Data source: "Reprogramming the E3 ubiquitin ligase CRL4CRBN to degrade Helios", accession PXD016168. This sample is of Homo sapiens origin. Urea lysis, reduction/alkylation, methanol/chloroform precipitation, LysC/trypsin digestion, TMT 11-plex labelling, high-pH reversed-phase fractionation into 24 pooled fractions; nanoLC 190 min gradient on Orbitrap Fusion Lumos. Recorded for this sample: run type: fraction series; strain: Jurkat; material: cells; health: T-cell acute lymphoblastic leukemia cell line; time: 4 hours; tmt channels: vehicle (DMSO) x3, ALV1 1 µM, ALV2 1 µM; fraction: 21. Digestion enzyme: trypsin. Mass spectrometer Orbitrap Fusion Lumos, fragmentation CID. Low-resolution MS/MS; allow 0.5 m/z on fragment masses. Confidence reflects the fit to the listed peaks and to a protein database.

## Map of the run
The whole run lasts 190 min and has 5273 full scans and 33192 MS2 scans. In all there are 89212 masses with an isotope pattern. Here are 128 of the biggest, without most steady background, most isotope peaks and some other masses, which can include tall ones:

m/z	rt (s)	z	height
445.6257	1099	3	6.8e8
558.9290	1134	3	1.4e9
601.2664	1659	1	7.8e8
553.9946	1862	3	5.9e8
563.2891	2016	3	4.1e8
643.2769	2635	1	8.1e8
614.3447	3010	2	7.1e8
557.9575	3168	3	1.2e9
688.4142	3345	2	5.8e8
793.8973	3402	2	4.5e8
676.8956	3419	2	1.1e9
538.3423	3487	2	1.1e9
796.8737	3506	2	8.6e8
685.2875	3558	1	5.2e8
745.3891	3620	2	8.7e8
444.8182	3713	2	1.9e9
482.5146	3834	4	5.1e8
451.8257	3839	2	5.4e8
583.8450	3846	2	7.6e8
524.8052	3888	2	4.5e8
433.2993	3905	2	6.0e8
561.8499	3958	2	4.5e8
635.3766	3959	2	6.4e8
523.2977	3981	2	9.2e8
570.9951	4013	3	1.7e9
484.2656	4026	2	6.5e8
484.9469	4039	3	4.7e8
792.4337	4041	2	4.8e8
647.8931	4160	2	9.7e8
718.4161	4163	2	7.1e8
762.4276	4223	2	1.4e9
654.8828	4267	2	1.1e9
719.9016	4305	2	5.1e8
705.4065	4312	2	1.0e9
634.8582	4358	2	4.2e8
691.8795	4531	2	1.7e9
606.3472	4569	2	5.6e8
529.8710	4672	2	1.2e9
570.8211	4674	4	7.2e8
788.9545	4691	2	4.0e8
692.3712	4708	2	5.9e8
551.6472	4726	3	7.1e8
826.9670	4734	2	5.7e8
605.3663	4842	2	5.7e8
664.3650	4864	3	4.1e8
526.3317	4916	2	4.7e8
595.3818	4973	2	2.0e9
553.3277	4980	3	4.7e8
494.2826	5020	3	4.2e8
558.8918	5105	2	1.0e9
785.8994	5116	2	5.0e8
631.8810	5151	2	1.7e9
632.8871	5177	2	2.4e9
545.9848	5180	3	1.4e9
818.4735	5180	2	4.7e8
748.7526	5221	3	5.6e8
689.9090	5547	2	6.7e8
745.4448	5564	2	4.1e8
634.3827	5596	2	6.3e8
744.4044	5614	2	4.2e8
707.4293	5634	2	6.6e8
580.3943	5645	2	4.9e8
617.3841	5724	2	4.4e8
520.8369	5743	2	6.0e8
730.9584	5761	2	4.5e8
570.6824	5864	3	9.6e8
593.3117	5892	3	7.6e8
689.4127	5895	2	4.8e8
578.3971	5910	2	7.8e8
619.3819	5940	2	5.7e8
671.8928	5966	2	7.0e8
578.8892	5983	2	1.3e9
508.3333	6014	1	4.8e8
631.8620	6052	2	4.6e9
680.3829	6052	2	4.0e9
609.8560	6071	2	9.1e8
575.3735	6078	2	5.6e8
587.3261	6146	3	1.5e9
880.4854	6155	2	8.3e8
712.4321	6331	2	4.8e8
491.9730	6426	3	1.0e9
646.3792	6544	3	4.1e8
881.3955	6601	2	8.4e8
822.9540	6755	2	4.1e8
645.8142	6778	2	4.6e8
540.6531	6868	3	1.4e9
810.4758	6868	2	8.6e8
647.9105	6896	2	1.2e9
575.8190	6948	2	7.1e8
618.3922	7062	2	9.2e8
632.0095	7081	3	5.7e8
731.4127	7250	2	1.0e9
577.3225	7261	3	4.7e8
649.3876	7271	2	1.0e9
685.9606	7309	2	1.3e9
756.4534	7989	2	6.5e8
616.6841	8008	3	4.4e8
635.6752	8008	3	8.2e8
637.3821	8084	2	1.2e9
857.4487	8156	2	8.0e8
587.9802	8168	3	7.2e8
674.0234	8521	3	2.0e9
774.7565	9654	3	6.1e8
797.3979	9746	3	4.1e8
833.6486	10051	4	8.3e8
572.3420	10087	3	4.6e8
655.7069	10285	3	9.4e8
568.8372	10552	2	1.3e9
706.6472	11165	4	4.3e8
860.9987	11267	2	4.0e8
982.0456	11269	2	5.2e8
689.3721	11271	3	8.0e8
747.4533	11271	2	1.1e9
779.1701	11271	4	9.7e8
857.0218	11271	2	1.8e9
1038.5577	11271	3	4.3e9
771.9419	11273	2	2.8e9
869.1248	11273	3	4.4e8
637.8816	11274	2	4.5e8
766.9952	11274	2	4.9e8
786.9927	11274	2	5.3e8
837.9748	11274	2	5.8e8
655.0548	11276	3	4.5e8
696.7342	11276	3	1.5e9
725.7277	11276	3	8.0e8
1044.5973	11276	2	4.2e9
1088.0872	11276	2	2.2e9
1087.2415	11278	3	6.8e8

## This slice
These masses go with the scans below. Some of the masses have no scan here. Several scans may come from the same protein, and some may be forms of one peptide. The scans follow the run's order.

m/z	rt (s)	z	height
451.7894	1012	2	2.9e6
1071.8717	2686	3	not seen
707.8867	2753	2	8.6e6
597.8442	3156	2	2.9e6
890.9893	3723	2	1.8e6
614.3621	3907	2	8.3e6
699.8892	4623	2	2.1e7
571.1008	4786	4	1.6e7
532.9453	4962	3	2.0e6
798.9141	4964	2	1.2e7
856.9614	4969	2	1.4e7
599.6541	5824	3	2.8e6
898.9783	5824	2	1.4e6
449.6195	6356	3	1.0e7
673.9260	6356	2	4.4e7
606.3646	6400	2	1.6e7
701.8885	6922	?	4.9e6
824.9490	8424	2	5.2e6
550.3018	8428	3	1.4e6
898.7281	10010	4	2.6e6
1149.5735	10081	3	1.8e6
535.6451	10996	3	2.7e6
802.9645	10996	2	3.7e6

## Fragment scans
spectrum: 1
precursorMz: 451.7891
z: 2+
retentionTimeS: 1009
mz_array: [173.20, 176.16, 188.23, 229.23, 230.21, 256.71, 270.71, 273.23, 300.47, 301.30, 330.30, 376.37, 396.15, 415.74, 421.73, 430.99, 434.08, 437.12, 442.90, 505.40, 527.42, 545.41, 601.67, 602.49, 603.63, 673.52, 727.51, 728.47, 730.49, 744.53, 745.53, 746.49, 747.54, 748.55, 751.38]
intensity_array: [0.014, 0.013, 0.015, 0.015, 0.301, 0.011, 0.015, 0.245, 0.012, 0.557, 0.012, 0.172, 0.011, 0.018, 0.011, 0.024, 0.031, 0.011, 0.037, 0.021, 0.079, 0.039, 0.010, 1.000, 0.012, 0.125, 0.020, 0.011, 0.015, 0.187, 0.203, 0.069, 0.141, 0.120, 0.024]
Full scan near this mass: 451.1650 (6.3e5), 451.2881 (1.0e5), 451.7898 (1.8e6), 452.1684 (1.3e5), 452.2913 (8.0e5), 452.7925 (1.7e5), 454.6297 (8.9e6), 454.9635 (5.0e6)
Leading candidate: none found

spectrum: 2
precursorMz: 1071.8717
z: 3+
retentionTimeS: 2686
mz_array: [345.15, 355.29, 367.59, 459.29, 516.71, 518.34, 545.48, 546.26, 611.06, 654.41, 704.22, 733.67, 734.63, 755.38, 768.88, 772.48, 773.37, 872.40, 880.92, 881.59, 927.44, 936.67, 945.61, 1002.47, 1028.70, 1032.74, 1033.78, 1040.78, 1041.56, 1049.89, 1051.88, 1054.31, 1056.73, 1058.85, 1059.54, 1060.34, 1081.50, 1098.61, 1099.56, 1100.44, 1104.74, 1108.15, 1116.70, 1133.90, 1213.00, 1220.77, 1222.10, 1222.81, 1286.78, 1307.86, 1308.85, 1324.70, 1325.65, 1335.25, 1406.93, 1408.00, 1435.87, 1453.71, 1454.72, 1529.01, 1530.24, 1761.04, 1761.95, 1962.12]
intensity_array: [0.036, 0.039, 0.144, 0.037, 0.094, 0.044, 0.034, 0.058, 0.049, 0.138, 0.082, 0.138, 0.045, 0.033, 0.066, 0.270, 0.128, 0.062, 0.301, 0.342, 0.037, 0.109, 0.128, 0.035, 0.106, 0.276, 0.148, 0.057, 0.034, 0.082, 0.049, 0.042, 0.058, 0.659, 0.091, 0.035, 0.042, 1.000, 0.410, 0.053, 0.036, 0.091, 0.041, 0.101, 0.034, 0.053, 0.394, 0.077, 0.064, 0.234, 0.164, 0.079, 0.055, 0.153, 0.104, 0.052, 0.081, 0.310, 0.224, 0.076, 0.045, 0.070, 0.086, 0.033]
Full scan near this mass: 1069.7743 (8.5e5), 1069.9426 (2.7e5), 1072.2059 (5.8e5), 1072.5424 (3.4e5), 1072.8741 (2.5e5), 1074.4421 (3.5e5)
Leading candidate: (+229.16)-DNSPEPNDPEEPQEVSSTPSDK(+229.16)K(+229.16) 99%
From: Sp110 nuclear body protein (SP110, Q9HB58)
Peak assignments:
| m/z | ion |
|---|---|
| 733.67 | y(2) |
| 367.59 | y(2)++ |
| 1032.74 | y(5) |
| 1133.90 | y(6) |
| 1220.77 | y(7) |
| 611.06 | y(7)++ |
| 1307.86 | y(8) |
| 654.41 | y(8)++ |
| 1406.93 | y(9) |
| 704.22 | y(9)++ |
| 1761.04 | y(12) |
| 880.92 | y(12)++ |
| 945.61 | y(13)++ |
| 1058.85 | y(15)++ |
| 1222.10 | y(18)++ |
| 345.15 | b(1) |
| 459.29 | b(2) |
| 546.26 | b(3) |
| 772.48 | b(5) |
| 1098.61 | b(8) |
| 1324.70 | b(10) |
| 1453.71 | b(11) |
| 936.67 | y(13)-H2O++ |
| 1049.89 | y(15)-H2O++ |
| 755.38 | b(5)-NH3 |
| 1081.50 | b(8)-NH3 |
| 518.34 | a(3) |
| 734.63 | y(2) 13C |
| 773.37 | b(5) 13C |
| 1033.78 | y(5) 13C |
| 1099.56 | b(8) 13C |
| 1308.85 | y(8) 13C |
| 1325.65 | b(10) 13C |
| 1408.00 | y(9) 13C |
| 1454.72 | b(11) 13C |
| 1761.95 | y(12) 13C |

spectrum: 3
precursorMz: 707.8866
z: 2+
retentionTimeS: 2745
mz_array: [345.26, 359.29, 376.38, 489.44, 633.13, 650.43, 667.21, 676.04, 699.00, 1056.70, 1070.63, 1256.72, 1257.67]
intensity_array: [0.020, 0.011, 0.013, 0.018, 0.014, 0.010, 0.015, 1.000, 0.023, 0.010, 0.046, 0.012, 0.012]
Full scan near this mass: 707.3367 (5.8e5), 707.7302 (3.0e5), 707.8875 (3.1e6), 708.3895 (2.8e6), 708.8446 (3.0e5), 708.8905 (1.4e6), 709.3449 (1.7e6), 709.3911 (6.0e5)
Leading candidate: (+229.16)-EYQM(+15.99)ELK(+229.16) 90%
From: DNA repair protein RAD50 (RAD50, Q92878)
Peak assignments:
| m/z | ion |
|---|---|
| 376.38 | y(1) |
| 489.44 | y(2) |
| 650.43 | b(3) |
| 699.00 | p-H2O++ |

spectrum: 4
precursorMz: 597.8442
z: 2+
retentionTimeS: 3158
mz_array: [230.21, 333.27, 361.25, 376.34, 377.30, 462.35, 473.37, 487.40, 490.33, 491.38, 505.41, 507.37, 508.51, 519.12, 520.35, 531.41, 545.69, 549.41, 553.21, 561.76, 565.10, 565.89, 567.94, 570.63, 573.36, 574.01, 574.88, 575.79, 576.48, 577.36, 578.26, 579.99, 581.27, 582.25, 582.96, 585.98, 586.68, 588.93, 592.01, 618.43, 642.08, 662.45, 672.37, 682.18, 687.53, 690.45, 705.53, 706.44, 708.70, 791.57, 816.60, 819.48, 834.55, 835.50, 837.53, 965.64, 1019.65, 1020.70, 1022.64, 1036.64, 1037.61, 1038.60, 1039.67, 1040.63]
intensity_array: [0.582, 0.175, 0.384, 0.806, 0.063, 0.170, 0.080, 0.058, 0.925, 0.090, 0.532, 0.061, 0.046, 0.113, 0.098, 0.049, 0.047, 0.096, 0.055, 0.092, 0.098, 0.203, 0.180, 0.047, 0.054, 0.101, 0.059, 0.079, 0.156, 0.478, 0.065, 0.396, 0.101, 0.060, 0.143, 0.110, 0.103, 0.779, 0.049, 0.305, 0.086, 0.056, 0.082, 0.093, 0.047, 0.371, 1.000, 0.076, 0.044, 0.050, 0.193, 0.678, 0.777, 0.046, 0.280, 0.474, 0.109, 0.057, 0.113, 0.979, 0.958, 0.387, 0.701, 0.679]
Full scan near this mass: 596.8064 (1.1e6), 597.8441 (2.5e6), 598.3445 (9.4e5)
Leading candidate: (+229.16)-RSLFTEGR 45% or none of these 55%
From: Tachykinin-4 (TAC4, Q86UU9), if the peptide is right
Peak assignments:
| m/z | ion |
|---|---|
| 361.25 | y(3) |
| 462.35 | y(4) |
| 473.37 | b(2) |
| 586.68 | b(3) |
| 834.55 | b(5) |
| 791.57 | y(7)-H2O |
| 816.60 | b(5)-H2O |
| 588.93 | p-H2O++ |
| 835.50 | b(5) 13C |

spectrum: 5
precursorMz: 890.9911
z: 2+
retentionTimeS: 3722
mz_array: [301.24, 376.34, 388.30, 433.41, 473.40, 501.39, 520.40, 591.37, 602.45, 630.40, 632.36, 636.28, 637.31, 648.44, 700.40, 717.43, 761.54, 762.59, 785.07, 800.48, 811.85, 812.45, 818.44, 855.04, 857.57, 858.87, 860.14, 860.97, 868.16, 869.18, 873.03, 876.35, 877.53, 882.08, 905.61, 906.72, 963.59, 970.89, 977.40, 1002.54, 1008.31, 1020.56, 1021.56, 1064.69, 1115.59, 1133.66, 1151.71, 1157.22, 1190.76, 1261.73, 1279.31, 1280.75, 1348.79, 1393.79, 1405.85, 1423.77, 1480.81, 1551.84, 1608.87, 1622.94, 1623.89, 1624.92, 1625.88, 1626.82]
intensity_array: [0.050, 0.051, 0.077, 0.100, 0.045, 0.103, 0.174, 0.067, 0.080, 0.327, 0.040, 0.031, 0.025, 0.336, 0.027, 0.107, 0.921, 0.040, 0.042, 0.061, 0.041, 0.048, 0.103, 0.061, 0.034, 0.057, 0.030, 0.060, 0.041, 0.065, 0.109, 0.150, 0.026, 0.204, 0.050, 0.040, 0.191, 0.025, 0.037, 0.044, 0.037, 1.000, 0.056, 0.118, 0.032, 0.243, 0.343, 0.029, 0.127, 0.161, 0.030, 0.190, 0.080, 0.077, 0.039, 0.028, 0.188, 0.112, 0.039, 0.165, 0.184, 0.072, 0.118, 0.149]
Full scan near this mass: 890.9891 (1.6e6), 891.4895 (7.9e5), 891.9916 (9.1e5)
Leading candidate: (+229.16)-ASLESTSDLGASGK(+229.16) 99%
From: Centrosomal protein of 192 kDa (CEP192, Q8TEP8)
Peak assignments:
| m/z | ion |
|---|---|
| 376.34 | y(1) |
| 433.41 | y(2) |
| 520.40 | y(3) |
| 591.37 | y(4) |
| 648.44 | y(5) |
| 761.54 | y(6) |
| 963.59 | y(8) |
| 1064.69 | y(9) |
| 1151.71 | y(10) |
| 1280.75 | y(11) |
| 1393.79 | y(12) |
| 1480.81 | y(13) |
| 301.24 | b(1) |
| 388.30 | b(2) |
| 501.39 | b(3) |
| 630.40 | b(4) |
| 717.43 | b(5) |
| 818.44 | b(6) |
| 905.61 | b(7) |
| 1020.56 | b(8) |
| 1133.66 | b(9) |
| 1190.76 | b(10) |
| 1261.73 | b(11) |
| 1348.79 | b(12) |
| 1405.85 | b(13) |
| 700.40 | b(5)-NH3 |
| 800.48 | b(6)-H2O |
| 1002.54 | b(8)-H2O |
| 1115.59 | b(9)-H2O |
| 473.40 | a(3) |
| 602.45 | a(4) |
| 882.08 | p-H2O++ |
| 762.59 | y(6) 13C |
| 1021.56 | b(8) 13C |

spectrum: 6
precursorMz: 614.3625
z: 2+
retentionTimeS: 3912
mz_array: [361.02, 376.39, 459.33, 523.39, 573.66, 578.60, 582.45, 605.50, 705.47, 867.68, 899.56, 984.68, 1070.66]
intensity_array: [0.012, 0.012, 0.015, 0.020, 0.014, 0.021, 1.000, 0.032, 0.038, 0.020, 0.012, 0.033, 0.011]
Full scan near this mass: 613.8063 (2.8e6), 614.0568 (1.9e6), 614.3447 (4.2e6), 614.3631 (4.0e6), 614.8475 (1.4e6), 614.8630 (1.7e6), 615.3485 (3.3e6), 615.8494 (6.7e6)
Leading candidate: (+229.16)-GFGM(+15.99)TLK(+229.16) 60% or none of these 40%
From: Cap-specific mRNA (nucleoside-2'-O-)-methyltransferase 1 (CMTR1, Q8N1G2), if the peptide is right
Peak assignments:
| m/z | ion |
|---|---|
| 376.39 | y(1) |
| 605.50 | p-H2O++ |

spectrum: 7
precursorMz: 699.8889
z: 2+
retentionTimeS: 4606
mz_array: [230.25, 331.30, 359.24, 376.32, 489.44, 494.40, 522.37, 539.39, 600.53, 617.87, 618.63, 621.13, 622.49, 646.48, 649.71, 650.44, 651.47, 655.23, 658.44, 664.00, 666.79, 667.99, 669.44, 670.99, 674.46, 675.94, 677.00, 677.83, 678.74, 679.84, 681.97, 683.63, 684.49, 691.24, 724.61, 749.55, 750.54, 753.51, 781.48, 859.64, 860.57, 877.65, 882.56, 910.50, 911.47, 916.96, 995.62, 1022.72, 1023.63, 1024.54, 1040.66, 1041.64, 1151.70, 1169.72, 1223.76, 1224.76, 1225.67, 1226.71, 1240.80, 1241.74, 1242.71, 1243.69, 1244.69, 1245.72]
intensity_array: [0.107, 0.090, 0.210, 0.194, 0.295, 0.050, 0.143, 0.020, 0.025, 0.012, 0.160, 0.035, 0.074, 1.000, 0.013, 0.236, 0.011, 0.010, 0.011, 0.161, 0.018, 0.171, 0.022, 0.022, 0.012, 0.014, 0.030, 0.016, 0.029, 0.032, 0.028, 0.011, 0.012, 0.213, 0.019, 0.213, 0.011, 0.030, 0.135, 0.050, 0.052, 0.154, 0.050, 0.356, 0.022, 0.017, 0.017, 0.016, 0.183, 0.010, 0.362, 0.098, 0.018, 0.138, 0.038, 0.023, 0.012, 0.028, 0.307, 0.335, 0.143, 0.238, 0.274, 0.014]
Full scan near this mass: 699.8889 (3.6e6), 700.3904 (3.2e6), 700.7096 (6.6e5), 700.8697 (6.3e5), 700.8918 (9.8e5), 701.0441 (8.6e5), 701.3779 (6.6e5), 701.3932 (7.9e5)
Against scan 3, the neutral mass is about 16.00 Da lighter. The peaks in common include scan 3's b(3), y(1) and y(2).
Leading candidate: (+229.16)-EYQMELK(+229.16) 99%
From: DNA repair protein RAD50 (RAD50, Q92878)
Peak assignments:
| m/z | ion |
|---|---|
| 376.32 | y(1) |
| 489.44 | y(2) |
| 618.63 | y(3) |
| 749.55 | y(4) |
| 877.65 | y(5) |
| 1040.66 | y(6) |
| 359.24 | b(1) |
| 522.37 | b(2) |
| 650.44 | b(3) |
| 781.48 | b(4) |
| 910.50 | b(5) |
| 1023.63 | b(6) |
| 600.53 | y(3)-H2O |
| 859.64 | y(5)-H2O |
| 860.57 | y(5)-NH3 |
| 331.30 | a(1) |
| 494.40 | a(2) |
| 622.49 | a(3) |
| 753.51 | a(4) |
| 882.56 | a(5) |
| 691.24 | p-H2O++ |
| 651.47 | b(3) 13C |
| 750.54 | y(4) 13C |
| 911.47 | b(5) 13C |
| 1024.54 | b(6) 13C |
| 1041.64 | y(6) 13C |

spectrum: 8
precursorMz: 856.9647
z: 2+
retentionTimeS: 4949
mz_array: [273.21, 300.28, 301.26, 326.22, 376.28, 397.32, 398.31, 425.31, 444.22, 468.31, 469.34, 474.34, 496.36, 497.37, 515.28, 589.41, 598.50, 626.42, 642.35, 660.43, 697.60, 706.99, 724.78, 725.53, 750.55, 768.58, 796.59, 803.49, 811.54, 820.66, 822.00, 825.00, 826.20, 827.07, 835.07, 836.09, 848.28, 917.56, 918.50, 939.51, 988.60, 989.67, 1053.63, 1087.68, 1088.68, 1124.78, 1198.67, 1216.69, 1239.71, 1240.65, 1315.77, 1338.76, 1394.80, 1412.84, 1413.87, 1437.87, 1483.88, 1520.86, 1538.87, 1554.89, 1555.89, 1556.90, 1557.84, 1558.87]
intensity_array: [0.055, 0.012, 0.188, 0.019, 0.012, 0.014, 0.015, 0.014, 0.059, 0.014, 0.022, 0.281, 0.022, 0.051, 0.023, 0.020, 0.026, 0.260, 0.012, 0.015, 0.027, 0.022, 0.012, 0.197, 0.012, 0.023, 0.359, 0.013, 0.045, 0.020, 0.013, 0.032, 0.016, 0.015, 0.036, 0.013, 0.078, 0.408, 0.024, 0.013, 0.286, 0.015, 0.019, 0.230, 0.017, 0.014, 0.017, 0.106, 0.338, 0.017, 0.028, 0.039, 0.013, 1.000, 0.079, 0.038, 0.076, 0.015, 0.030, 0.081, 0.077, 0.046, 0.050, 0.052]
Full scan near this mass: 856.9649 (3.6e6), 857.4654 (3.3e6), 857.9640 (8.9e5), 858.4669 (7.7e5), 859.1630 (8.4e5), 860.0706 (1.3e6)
Leading candidate: (+229.16)-APVEVAPC(+57.02)ADVVTR 99%
From: Centrosomal protein of 192 kDa (CEP192, Q8TEP8)
Peak assignments:
| m/z | ion |
|---|---|
| 474.34 | y(4) |
| 589.41 | y(5) |
| 660.43 | y(6) |
| 917.56 | y(8) |
| 988.60 | y(9) |
| 1087.68 | y(10) |
| 1216.69 | y(11) |
| 1315.77 | y(12) |
| 1412.84 | y(13) |
| 706.99 | y(13)++ |
| 301.26 | b(1) |
| 398.31 | b(2) |
| 497.37 | b(3) |
| 626.42 | b(4) |
| 725.53 | b(5) |
| 796.59 | b(6) |
| 1053.63 | b(8) |
| 1239.71 | b(10) |
| 1338.76 | b(11) |
| 1437.87 | b(12) |
| 1538.87 | b(13) |
| 1394.80 | y(13)-H2O |
| 1520.86 | b(13)-H2O |
| 273.21 | a(1) |
| 469.34 | a(3) |
| 598.50 | a(4) |
| 697.60 | a(5) |
| 768.58 | a(6) |
| 848.28 | p-H2O++ |
| 918.50 | y(8) 13C |
| 989.67 | y(9) 13C |
| 1088.68 | y(10) 13C |
| 1240.65 | b(10) 13C |
| 1413.87 | y(13) 13C |

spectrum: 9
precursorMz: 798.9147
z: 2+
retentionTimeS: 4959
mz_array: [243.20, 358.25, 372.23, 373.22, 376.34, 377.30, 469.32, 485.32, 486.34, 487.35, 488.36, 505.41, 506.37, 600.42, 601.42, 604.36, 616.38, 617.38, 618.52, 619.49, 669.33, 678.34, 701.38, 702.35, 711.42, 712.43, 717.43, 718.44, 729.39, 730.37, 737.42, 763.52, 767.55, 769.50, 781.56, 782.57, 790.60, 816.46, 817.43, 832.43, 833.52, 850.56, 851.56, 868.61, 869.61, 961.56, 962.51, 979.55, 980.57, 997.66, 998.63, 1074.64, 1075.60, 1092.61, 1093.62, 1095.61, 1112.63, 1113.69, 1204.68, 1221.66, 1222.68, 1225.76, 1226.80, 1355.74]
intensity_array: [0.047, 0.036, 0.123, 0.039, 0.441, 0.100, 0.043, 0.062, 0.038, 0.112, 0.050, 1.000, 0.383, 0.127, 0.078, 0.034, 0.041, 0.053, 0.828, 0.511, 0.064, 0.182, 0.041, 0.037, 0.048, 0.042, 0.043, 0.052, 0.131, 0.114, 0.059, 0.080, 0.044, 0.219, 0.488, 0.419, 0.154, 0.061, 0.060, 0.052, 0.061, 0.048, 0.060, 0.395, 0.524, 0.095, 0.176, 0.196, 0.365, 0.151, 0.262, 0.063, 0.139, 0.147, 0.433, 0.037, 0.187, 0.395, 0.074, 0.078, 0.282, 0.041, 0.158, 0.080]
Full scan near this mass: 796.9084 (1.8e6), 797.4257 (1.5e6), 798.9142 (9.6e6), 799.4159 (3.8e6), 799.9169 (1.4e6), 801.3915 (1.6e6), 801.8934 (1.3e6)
Leading candidate: LEELDESYIEK(+229.16) 99%
From: Exportin-6 (XPO6, Q96QU8)
Peak assignments:
| m/z | ion |
|---|---|
| 376.34 | y(1) |
| 505.41 | y(2) |
| 618.52 | y(3) |
| 781.56 | y(4) |
| 868.61 | y(5) |
| 997.66 | y(6) |
| 1112.63 | y(7) |
| 1225.76 | y(8) |
| 678.34 | y(9)++ |
| 243.20 | b(2) |
| 372.23 | b(3) |
| 485.32 | b(4) |
| 600.42 | b(5) |
| 729.39 | b(6) |
| 816.46 | b(7) |
| 979.55 | b(8) |
| 1092.61 | b(9) |
| 1221.66 | b(10) |
| 487.35 | y(2)-H2O |
| 763.52 | y(4)-H2O |
| 850.56 | y(5)-H2O |
| 851.56 | y(5)-NH3 |
| 980.57 | y(6)-NH3 |
| 1095.61 | y(7)-NH3 |
| 711.42 | b(6)-H2O |
| 961.56 | b(8)-H2O |
| 962.51 | b(8)-NH3 |
| 1074.64 | b(9)-H2O |
| 1075.60 | b(9)-NH3 |
| 701.38 | a(6) |
| 373.22 | b(3) 13C |
| 377.30 | y(1) 13C |
| 506.37 | y(2) 13C |

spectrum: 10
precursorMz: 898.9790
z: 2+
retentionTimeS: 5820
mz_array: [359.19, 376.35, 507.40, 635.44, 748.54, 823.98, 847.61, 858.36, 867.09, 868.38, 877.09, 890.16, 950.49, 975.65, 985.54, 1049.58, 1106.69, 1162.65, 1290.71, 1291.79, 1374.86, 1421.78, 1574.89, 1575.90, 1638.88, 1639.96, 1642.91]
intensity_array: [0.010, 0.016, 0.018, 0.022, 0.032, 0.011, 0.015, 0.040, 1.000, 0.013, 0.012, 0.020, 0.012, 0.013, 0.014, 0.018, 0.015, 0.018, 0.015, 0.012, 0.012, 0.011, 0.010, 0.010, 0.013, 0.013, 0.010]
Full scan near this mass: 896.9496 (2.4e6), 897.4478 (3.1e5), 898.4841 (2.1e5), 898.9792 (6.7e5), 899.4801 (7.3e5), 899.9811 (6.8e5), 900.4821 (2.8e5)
Leading candidate: (+229.16)-EM(+15.99)GQMQVLQMK(+229.16) 85% or none of these 15%
From: DNA repair protein RAD50 (RAD50, Q92878)
Peak assignments:
| m/z | ion |
|---|---|
| 376.35 | y(1) |
| 507.40 | y(2) |
| 635.44 | y(3) |
| 748.54 | y(4) |
| 950.49 | b(6) |
| 1049.58 | b(7) |
| 1162.65 | b(8) |
| 1290.71 | b(9) |

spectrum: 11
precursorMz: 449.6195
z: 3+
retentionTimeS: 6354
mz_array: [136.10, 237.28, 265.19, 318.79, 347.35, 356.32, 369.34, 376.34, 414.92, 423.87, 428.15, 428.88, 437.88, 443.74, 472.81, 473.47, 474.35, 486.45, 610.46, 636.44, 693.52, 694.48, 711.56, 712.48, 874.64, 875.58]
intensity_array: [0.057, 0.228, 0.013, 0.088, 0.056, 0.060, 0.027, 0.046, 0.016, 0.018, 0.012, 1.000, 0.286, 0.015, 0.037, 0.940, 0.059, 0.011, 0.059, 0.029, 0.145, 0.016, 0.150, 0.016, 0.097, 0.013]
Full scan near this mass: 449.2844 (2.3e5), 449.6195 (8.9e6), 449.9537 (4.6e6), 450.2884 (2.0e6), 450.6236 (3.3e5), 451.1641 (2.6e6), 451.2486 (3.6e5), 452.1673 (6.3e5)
Leading candidate: (+229.16)-IPAVTYPK(+229.16) 99%
From: tRNA methyltransferase 10 homolog C (TRMT10C, Q7L0Y3)
Peak assignments:
| m/z | ion |
|---|---|
| 376.34 | y(1) |
| 473.47 | y(2) |
| 237.28 | y(2)++ |
| 636.44 | y(3) |
| 318.79 | y(3)++ |
| 369.34 | y(4)++ |
| 610.46 | b(4) |
| 711.56 | b(5) |
| 356.32 | b(5)++ |
| 874.64 | b(6) |
| 437.88 | b(6)++ |
| 693.52 | b(5)-H2O |
| 347.35 | b(5)-H2O++ |
| 428.88 | b(6)-H2O++ |
| 136.10 | immonium Y |
| 474.35 | y(2) 13C |
| 694.48 | b(5)-H2O 13C |
| 712.48 | b(5) 13C |
| 875.58 | b(6) 13C |

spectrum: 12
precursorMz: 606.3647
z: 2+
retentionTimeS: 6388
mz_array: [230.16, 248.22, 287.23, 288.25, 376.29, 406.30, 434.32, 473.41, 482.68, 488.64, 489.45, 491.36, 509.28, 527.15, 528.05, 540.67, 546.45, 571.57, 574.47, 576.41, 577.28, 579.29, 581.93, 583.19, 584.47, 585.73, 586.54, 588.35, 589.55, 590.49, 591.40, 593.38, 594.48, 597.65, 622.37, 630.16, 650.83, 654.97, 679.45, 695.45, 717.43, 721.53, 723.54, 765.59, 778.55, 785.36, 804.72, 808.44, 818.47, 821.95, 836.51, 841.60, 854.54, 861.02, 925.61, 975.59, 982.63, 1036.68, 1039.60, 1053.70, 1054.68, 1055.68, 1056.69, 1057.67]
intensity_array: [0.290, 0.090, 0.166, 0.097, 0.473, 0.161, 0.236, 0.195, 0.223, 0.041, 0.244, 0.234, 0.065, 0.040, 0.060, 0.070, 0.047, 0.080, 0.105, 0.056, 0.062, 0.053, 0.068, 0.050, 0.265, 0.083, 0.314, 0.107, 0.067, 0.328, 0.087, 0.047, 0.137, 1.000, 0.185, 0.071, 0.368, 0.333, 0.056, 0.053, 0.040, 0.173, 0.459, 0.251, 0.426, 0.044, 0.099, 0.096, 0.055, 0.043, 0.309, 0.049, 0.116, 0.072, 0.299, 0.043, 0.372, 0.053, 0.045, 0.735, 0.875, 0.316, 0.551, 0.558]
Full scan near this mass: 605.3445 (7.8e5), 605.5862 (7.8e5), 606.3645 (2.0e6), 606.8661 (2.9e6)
Leading candidate: (+229.16)-GFGMTLK(+229.16) 99%
From: Cap-specific mRNA (nucleoside-2'-O-)-methyltransferase 1 (CMTR1, Q8N1G2)
Peak assignments:
| m/z | ion |
|---|---|
| 376.29 | y(1) |
| 489.45 | y(2) |
| 590.49 | y(3) |
| 721.53 | y(4) |
| 778.55 | y(5) |
| 925.61 | y(6) |
| 287.23 | b(1) |
| 434.32 | b(2) |
| 491.36 | b(3) |
| 622.37 | b(4) |
| 723.54 | b(5) |
| 836.51 | b(6) |
| 473.41 | b(3)-H2O |
| 818.47 | b(6)-H2O |
| 406.30 | a(2) |
| 695.45 | a(5) |
| 597.65 | p-H2O++ |
| 591.40 | y(3) 13C |

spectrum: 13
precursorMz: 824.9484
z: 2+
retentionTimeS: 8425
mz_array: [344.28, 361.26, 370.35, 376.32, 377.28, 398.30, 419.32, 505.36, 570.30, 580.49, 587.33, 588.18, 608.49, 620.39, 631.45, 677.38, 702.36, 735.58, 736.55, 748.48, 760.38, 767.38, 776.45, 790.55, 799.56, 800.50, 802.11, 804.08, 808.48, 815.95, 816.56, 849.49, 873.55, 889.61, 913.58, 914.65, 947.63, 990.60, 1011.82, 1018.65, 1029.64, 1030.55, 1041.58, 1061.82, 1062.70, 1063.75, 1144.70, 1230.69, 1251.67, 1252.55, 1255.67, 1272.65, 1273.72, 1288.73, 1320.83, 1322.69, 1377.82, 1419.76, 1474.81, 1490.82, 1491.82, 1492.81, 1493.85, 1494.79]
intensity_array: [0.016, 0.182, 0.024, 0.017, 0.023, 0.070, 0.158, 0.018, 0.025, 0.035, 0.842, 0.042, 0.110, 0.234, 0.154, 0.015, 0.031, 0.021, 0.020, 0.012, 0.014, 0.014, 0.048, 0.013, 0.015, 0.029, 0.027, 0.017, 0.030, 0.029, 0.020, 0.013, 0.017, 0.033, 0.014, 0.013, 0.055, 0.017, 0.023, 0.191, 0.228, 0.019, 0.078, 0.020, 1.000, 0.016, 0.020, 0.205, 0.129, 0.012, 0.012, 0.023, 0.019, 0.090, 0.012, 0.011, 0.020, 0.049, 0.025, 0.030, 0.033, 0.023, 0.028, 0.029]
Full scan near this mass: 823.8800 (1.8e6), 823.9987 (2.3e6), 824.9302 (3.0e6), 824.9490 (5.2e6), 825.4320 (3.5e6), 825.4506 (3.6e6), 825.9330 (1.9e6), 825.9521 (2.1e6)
Leading candidate: (+229.16)-PAPIPIEDPEWR 99%
From: Homeobox-containing protein 1 (HMBOX1, Q6NT76)
Peak assignments:
| m/z | ion |
|---|---|
| 361.26 | y(2) |
| 587.33 | y(4) |
| 702.36 | y(5) |
| 1041.58 | y(8) |
| 1251.67 | y(10) |
| 398.30 | b(2) |
| 608.49 | b(4) |
| 947.63 | b(7) |
| 1062.70 | b(8) |
| 1288.73 | b(10) |
| 1474.81 | b(11) |
| 570.30 | y(4)-NH3 |
| 800.50 | b(6)-H2O |
| 370.35 | a(2) |
| 580.49 | a(4) |
| 815.95 | p-H2O++ |
| 588.18 | y(4) 13C |
| 1063.75 | b(8) 13C |
| 1252.55 | y(10) 13C |

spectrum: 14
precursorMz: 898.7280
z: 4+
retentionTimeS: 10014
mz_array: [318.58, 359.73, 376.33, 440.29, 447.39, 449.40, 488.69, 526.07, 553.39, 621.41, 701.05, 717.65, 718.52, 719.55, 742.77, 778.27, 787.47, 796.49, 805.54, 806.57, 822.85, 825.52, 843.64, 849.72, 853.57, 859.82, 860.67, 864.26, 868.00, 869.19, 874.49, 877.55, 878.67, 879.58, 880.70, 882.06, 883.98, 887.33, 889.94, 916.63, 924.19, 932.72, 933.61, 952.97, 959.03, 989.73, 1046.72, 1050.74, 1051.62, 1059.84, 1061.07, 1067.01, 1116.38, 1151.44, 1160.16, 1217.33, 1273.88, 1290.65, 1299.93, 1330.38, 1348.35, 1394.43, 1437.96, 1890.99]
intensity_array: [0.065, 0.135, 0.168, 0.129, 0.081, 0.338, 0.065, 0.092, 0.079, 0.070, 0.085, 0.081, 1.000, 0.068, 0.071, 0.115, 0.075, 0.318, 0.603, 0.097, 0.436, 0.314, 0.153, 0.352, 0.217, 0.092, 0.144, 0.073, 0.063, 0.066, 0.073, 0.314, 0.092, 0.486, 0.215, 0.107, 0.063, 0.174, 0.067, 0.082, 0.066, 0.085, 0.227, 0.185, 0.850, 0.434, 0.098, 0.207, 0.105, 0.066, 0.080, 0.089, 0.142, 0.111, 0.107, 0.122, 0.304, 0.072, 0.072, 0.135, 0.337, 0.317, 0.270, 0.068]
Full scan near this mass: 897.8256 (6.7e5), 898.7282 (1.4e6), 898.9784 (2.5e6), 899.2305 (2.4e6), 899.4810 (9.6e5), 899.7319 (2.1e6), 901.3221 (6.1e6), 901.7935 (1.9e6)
Leading candidate: (+229.16)-HSVTAATPPPSPTSGESGDLLSNLLQSPSSAK(+229.16) 99%
From: Exportin-6 (XPO6, Q96QU8)
Peak assignments:
| m/z | ion |
|---|---|
| 376.33 | y(1) |
| 447.39 | y(2) |
| 621.41 | y(4) |
| 718.52 | y(5) |
| 359.73 | y(5)++ |
| 805.54 | y(6) |
| 933.61 | y(7) |
| 1046.72 | y(8) |
| 1299.93 | y(24)++ |
| 1348.35 | y(25)++ |
| 553.39 | b(3) |
| 796.49 | b(6) |
| 449.40 | b(7)++ |
| 1890.99 | b(18) |
| 1160.16 | b(22)++ |
| 1217.33 | b(23)++ |
| 1330.38 | b(25)++ |
| 1394.43 | b(26)++ |
| 1437.96 | b(27)++ |
| 787.47 | y(6)-H2O |
| 916.63 | y(7)-NH3 |
| 1290.65 | y(24)-H2O++ |
| 879.58 | b(7)-H2O |
| 440.29 | b(7)-H2O++ |
| 1151.44 | b(22)-H2O++ |
| 1273.88 | y(10) or b(24)++ |
| 719.55 | y(5) 13C |
| 806.57 | y(6) 13C |
| 880.70 | b(7)-H2O 13C |

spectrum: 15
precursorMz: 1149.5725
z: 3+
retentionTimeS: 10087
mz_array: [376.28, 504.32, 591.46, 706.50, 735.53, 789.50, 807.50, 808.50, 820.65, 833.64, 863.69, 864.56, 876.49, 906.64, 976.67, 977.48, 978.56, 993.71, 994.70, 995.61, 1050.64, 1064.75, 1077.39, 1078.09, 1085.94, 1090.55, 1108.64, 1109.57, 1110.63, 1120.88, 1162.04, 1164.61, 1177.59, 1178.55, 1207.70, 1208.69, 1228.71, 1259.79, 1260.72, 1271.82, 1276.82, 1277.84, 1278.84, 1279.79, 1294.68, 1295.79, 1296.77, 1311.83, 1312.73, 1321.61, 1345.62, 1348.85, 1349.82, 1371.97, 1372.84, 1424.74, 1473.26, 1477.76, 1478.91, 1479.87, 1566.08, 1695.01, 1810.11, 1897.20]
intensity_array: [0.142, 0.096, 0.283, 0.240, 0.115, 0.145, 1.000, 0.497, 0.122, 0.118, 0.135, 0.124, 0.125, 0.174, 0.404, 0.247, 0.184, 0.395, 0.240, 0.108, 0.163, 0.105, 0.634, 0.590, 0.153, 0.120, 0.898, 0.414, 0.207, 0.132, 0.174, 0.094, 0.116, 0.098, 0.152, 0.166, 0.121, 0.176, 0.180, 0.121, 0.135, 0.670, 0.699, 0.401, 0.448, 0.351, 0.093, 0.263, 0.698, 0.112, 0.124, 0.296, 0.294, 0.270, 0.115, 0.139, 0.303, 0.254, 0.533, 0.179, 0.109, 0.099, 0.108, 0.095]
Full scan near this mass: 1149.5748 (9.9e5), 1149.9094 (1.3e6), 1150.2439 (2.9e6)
Leading candidate: (+229.16)-LFSGTQISTIAESEDSQESVDSVTDSQK(+229.16) 99%
From: Isoform 2 of Cyclic AMP-responsive element-binding protein 1 (CREB1, P16220-1) (or a close relative)
Peak assignments:
| m/z | ion |
|---|---|
| 376.28 | y(1) |
| 504.32 | y(2) |
| 591.46 | y(3) |
| 706.50 | y(4) |
| 807.50 | y(5) |
| 906.64 | y(6) |
| 993.71 | y(7) |
| 1108.64 | y(8) |
| 1207.70 | y(9) |
| 1294.68 | y(10) |
| 1085.94 | y(18)++ |
| 735.53 | b(5) |
| 863.69 | b(6) |
| 976.67 | b(7) |
| 1164.61 | b(9) |
| 1277.84 | b(10) |
| 1348.85 | b(11) |
| 1477.76 | b(12) |
| 1077.39 | b(18)++ |
| 1120.88 | b(19)++ |
| 789.50 | y(5)-H2O |
| 1090.55 | y(8)-H2O |
| 1276.82 | y(10)-H2O |
| 1259.79 | b(10)-H2O |
| 1260.72 | b(10)-NH3 |
| 1311.83 | b(23)-H2O++ |
| 808.50 | y(5) 13C |
| 977.48 | b(7) 13C |
| 994.70 | y(7) 13C |
| 1109.57 | y(8) 13C |
| 1295.79 | y(10) 13C |
| 1349.82 | b(11) 13C |

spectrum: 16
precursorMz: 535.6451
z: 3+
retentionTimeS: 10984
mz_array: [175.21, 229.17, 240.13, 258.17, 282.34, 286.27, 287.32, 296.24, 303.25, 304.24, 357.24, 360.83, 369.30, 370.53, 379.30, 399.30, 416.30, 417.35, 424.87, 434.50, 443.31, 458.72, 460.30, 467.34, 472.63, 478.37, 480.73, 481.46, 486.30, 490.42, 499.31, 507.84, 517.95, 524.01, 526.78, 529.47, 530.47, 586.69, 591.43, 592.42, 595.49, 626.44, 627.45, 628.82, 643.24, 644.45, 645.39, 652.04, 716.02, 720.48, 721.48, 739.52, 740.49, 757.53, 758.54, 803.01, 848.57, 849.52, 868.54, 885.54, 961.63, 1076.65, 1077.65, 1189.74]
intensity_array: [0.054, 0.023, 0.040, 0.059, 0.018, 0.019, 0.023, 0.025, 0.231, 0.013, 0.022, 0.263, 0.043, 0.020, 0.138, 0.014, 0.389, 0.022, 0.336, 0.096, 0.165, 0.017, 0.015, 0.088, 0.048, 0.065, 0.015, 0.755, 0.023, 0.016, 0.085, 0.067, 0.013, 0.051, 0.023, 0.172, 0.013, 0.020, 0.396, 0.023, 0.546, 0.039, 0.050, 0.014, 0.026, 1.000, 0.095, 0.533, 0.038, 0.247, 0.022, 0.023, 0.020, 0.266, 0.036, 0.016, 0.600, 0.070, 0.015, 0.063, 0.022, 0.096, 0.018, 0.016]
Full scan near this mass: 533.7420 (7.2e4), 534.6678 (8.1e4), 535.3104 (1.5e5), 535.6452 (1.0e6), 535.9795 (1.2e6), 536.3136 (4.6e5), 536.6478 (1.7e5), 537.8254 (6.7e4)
Leading candidate: (+229.16)-FTIEQIDLLQR 99%
From: Homeobox-containing protein 1 (HMBOX1, Q6NT76)
Peak assignments:
| m/z | ion |
|---|---|
| 175.21 | y(1) |
| 303.25 | y(2) |
| 416.30 | y(3) |
| 529.47 | y(4) |
| 644.45 | y(5) |
| 757.53 | y(6) |
| 379.30 | y(6)++ |
| 885.54 | y(7) |
| 443.31 | y(7)++ |
| 507.84 | y(8)++ |
| 478.37 | b(2) |
| 591.43 | b(3) |
| 720.48 | b(4) |
| 360.83 | b(4)++ |
| 848.57 | b(5) |
| 424.87 | b(5)++ |
| 961.63 | b(6) |
| 481.46 | b(6)++ |
| 1076.65 | b(7) |
| 1189.74 | b(8) |
| 595.49 | b(8)++ |
| 652.04 | b(9)++ |
| 716.02 | b(10)++ |
| 626.44 | y(5)-H2O |
| 627.45 | y(5)-NH3 |
| 739.52 | y(6)-H2O |
| 434.50 | y(7)-H2O++ |
| 417.35 | y(3) 13C |
| 530.47 | y(4) 13C |
| 592.42 | b(3) 13C |
| 645.39 | y(5) 13C |
| 721.48 | b(4) 13C |
| 758.54 | y(6) 13C |
| 849.52 | b(5) 13C |
| 1077.65 | b(7) 13C |

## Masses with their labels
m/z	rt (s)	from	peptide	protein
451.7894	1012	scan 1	unassigned	-
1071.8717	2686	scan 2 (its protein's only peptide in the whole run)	(+229.16)-DNSPEPNDPEEPQEVSSTPSDK(+229.16)K(+229.16)	SP110 (rests on one peptide)
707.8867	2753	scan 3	(+229.16)-EYQM(+15.99)ELK(+229.16)	RAD50
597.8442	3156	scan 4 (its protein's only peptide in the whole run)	(+229.16)-RSLFTEGR (only a guess)	TAC4, if the peptide is right (rests on one peptide)
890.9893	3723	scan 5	(+229.16)-ASLESTSDLGASGK(+229.16)	CEP192
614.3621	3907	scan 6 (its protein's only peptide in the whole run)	(+229.16)-GFGM(+15.99)TLK(+229.16) (uncertain)	CMTR1, if the peptide is right (rests on one peptide)
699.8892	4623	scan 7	(+229.16)-EYQMELK(+229.16)	RAD50
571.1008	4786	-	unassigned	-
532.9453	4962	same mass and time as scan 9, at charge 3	LEELDESYIEK(+229.16)	XPO6
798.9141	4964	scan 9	LEELDESYIEK(+229.16)	XPO6
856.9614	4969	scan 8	(+229.16)-APVEVAPC(+57.02)ADVVTR	CEP192
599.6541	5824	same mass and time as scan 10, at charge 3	(+229.16)-EM(+15.99)GQMQVLQMK(+229.16)	RAD50
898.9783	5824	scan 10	(+229.16)-EM(+15.99)GQMQVLQMK(+229.16)	RAD50
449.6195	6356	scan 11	(+229.16)-IPAVTYPK(+229.16)	TRMT10C
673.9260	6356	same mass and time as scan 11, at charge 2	(+229.16)-IPAVTYPK(+229.16)	TRMT10C
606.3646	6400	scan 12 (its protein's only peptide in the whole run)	(+229.16)-GFGMTLK(+229.16)	CMTR1 (rests on one peptide)
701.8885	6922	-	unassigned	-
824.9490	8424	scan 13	(+229.16)-PAPIPIEDPEWR	HMBOX1
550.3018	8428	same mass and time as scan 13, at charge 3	(+229.16)-PAPIPIEDPEWR	HMBOX1
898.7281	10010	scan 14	(+229.16)-HSVTAATPPPSPTSGESGDLLSNLLQSPSSAK(+229.16)	XPO6
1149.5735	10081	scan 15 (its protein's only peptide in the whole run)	(+229.16)-LFSGTQISTIAESEDSQESVDSVTDSQK(+229.16)	CREB1 (or a close relative) (rests on one peptide)
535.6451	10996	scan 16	(+229.16)-FTIEQIDLLQR	HMBOX1
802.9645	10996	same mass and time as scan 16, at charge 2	(+229.16)-FTIEQIDLLQR	HMBOX1

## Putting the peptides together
- Scans 3, 7 and 10: 2 peptides of DNA repair protein RAD50 (RAD50, Q92878). These scans cover residues 205-211 and 1044-1054 of its 1312 residues.
- Scans 5 and 8: 2 peptides of Centrosomal protein of 192 kDa (CEP192, Q8TEP8). These scans cover residues 1555-1568 and 2079-2092 of its 2537 residues.
- Scans 9 and 14: 2 peptides of Exportin-6 (XPO6, Q96QU8). These scans cover residues 198-229 and 360-370 of its 1125 residues.
- Scans 13 and 16: 2 peptides of Homeobox-containing protein 1 (HMBOX1, Q6NT76). These scans cover residues 22-32 and 240-251 of its 420 residues.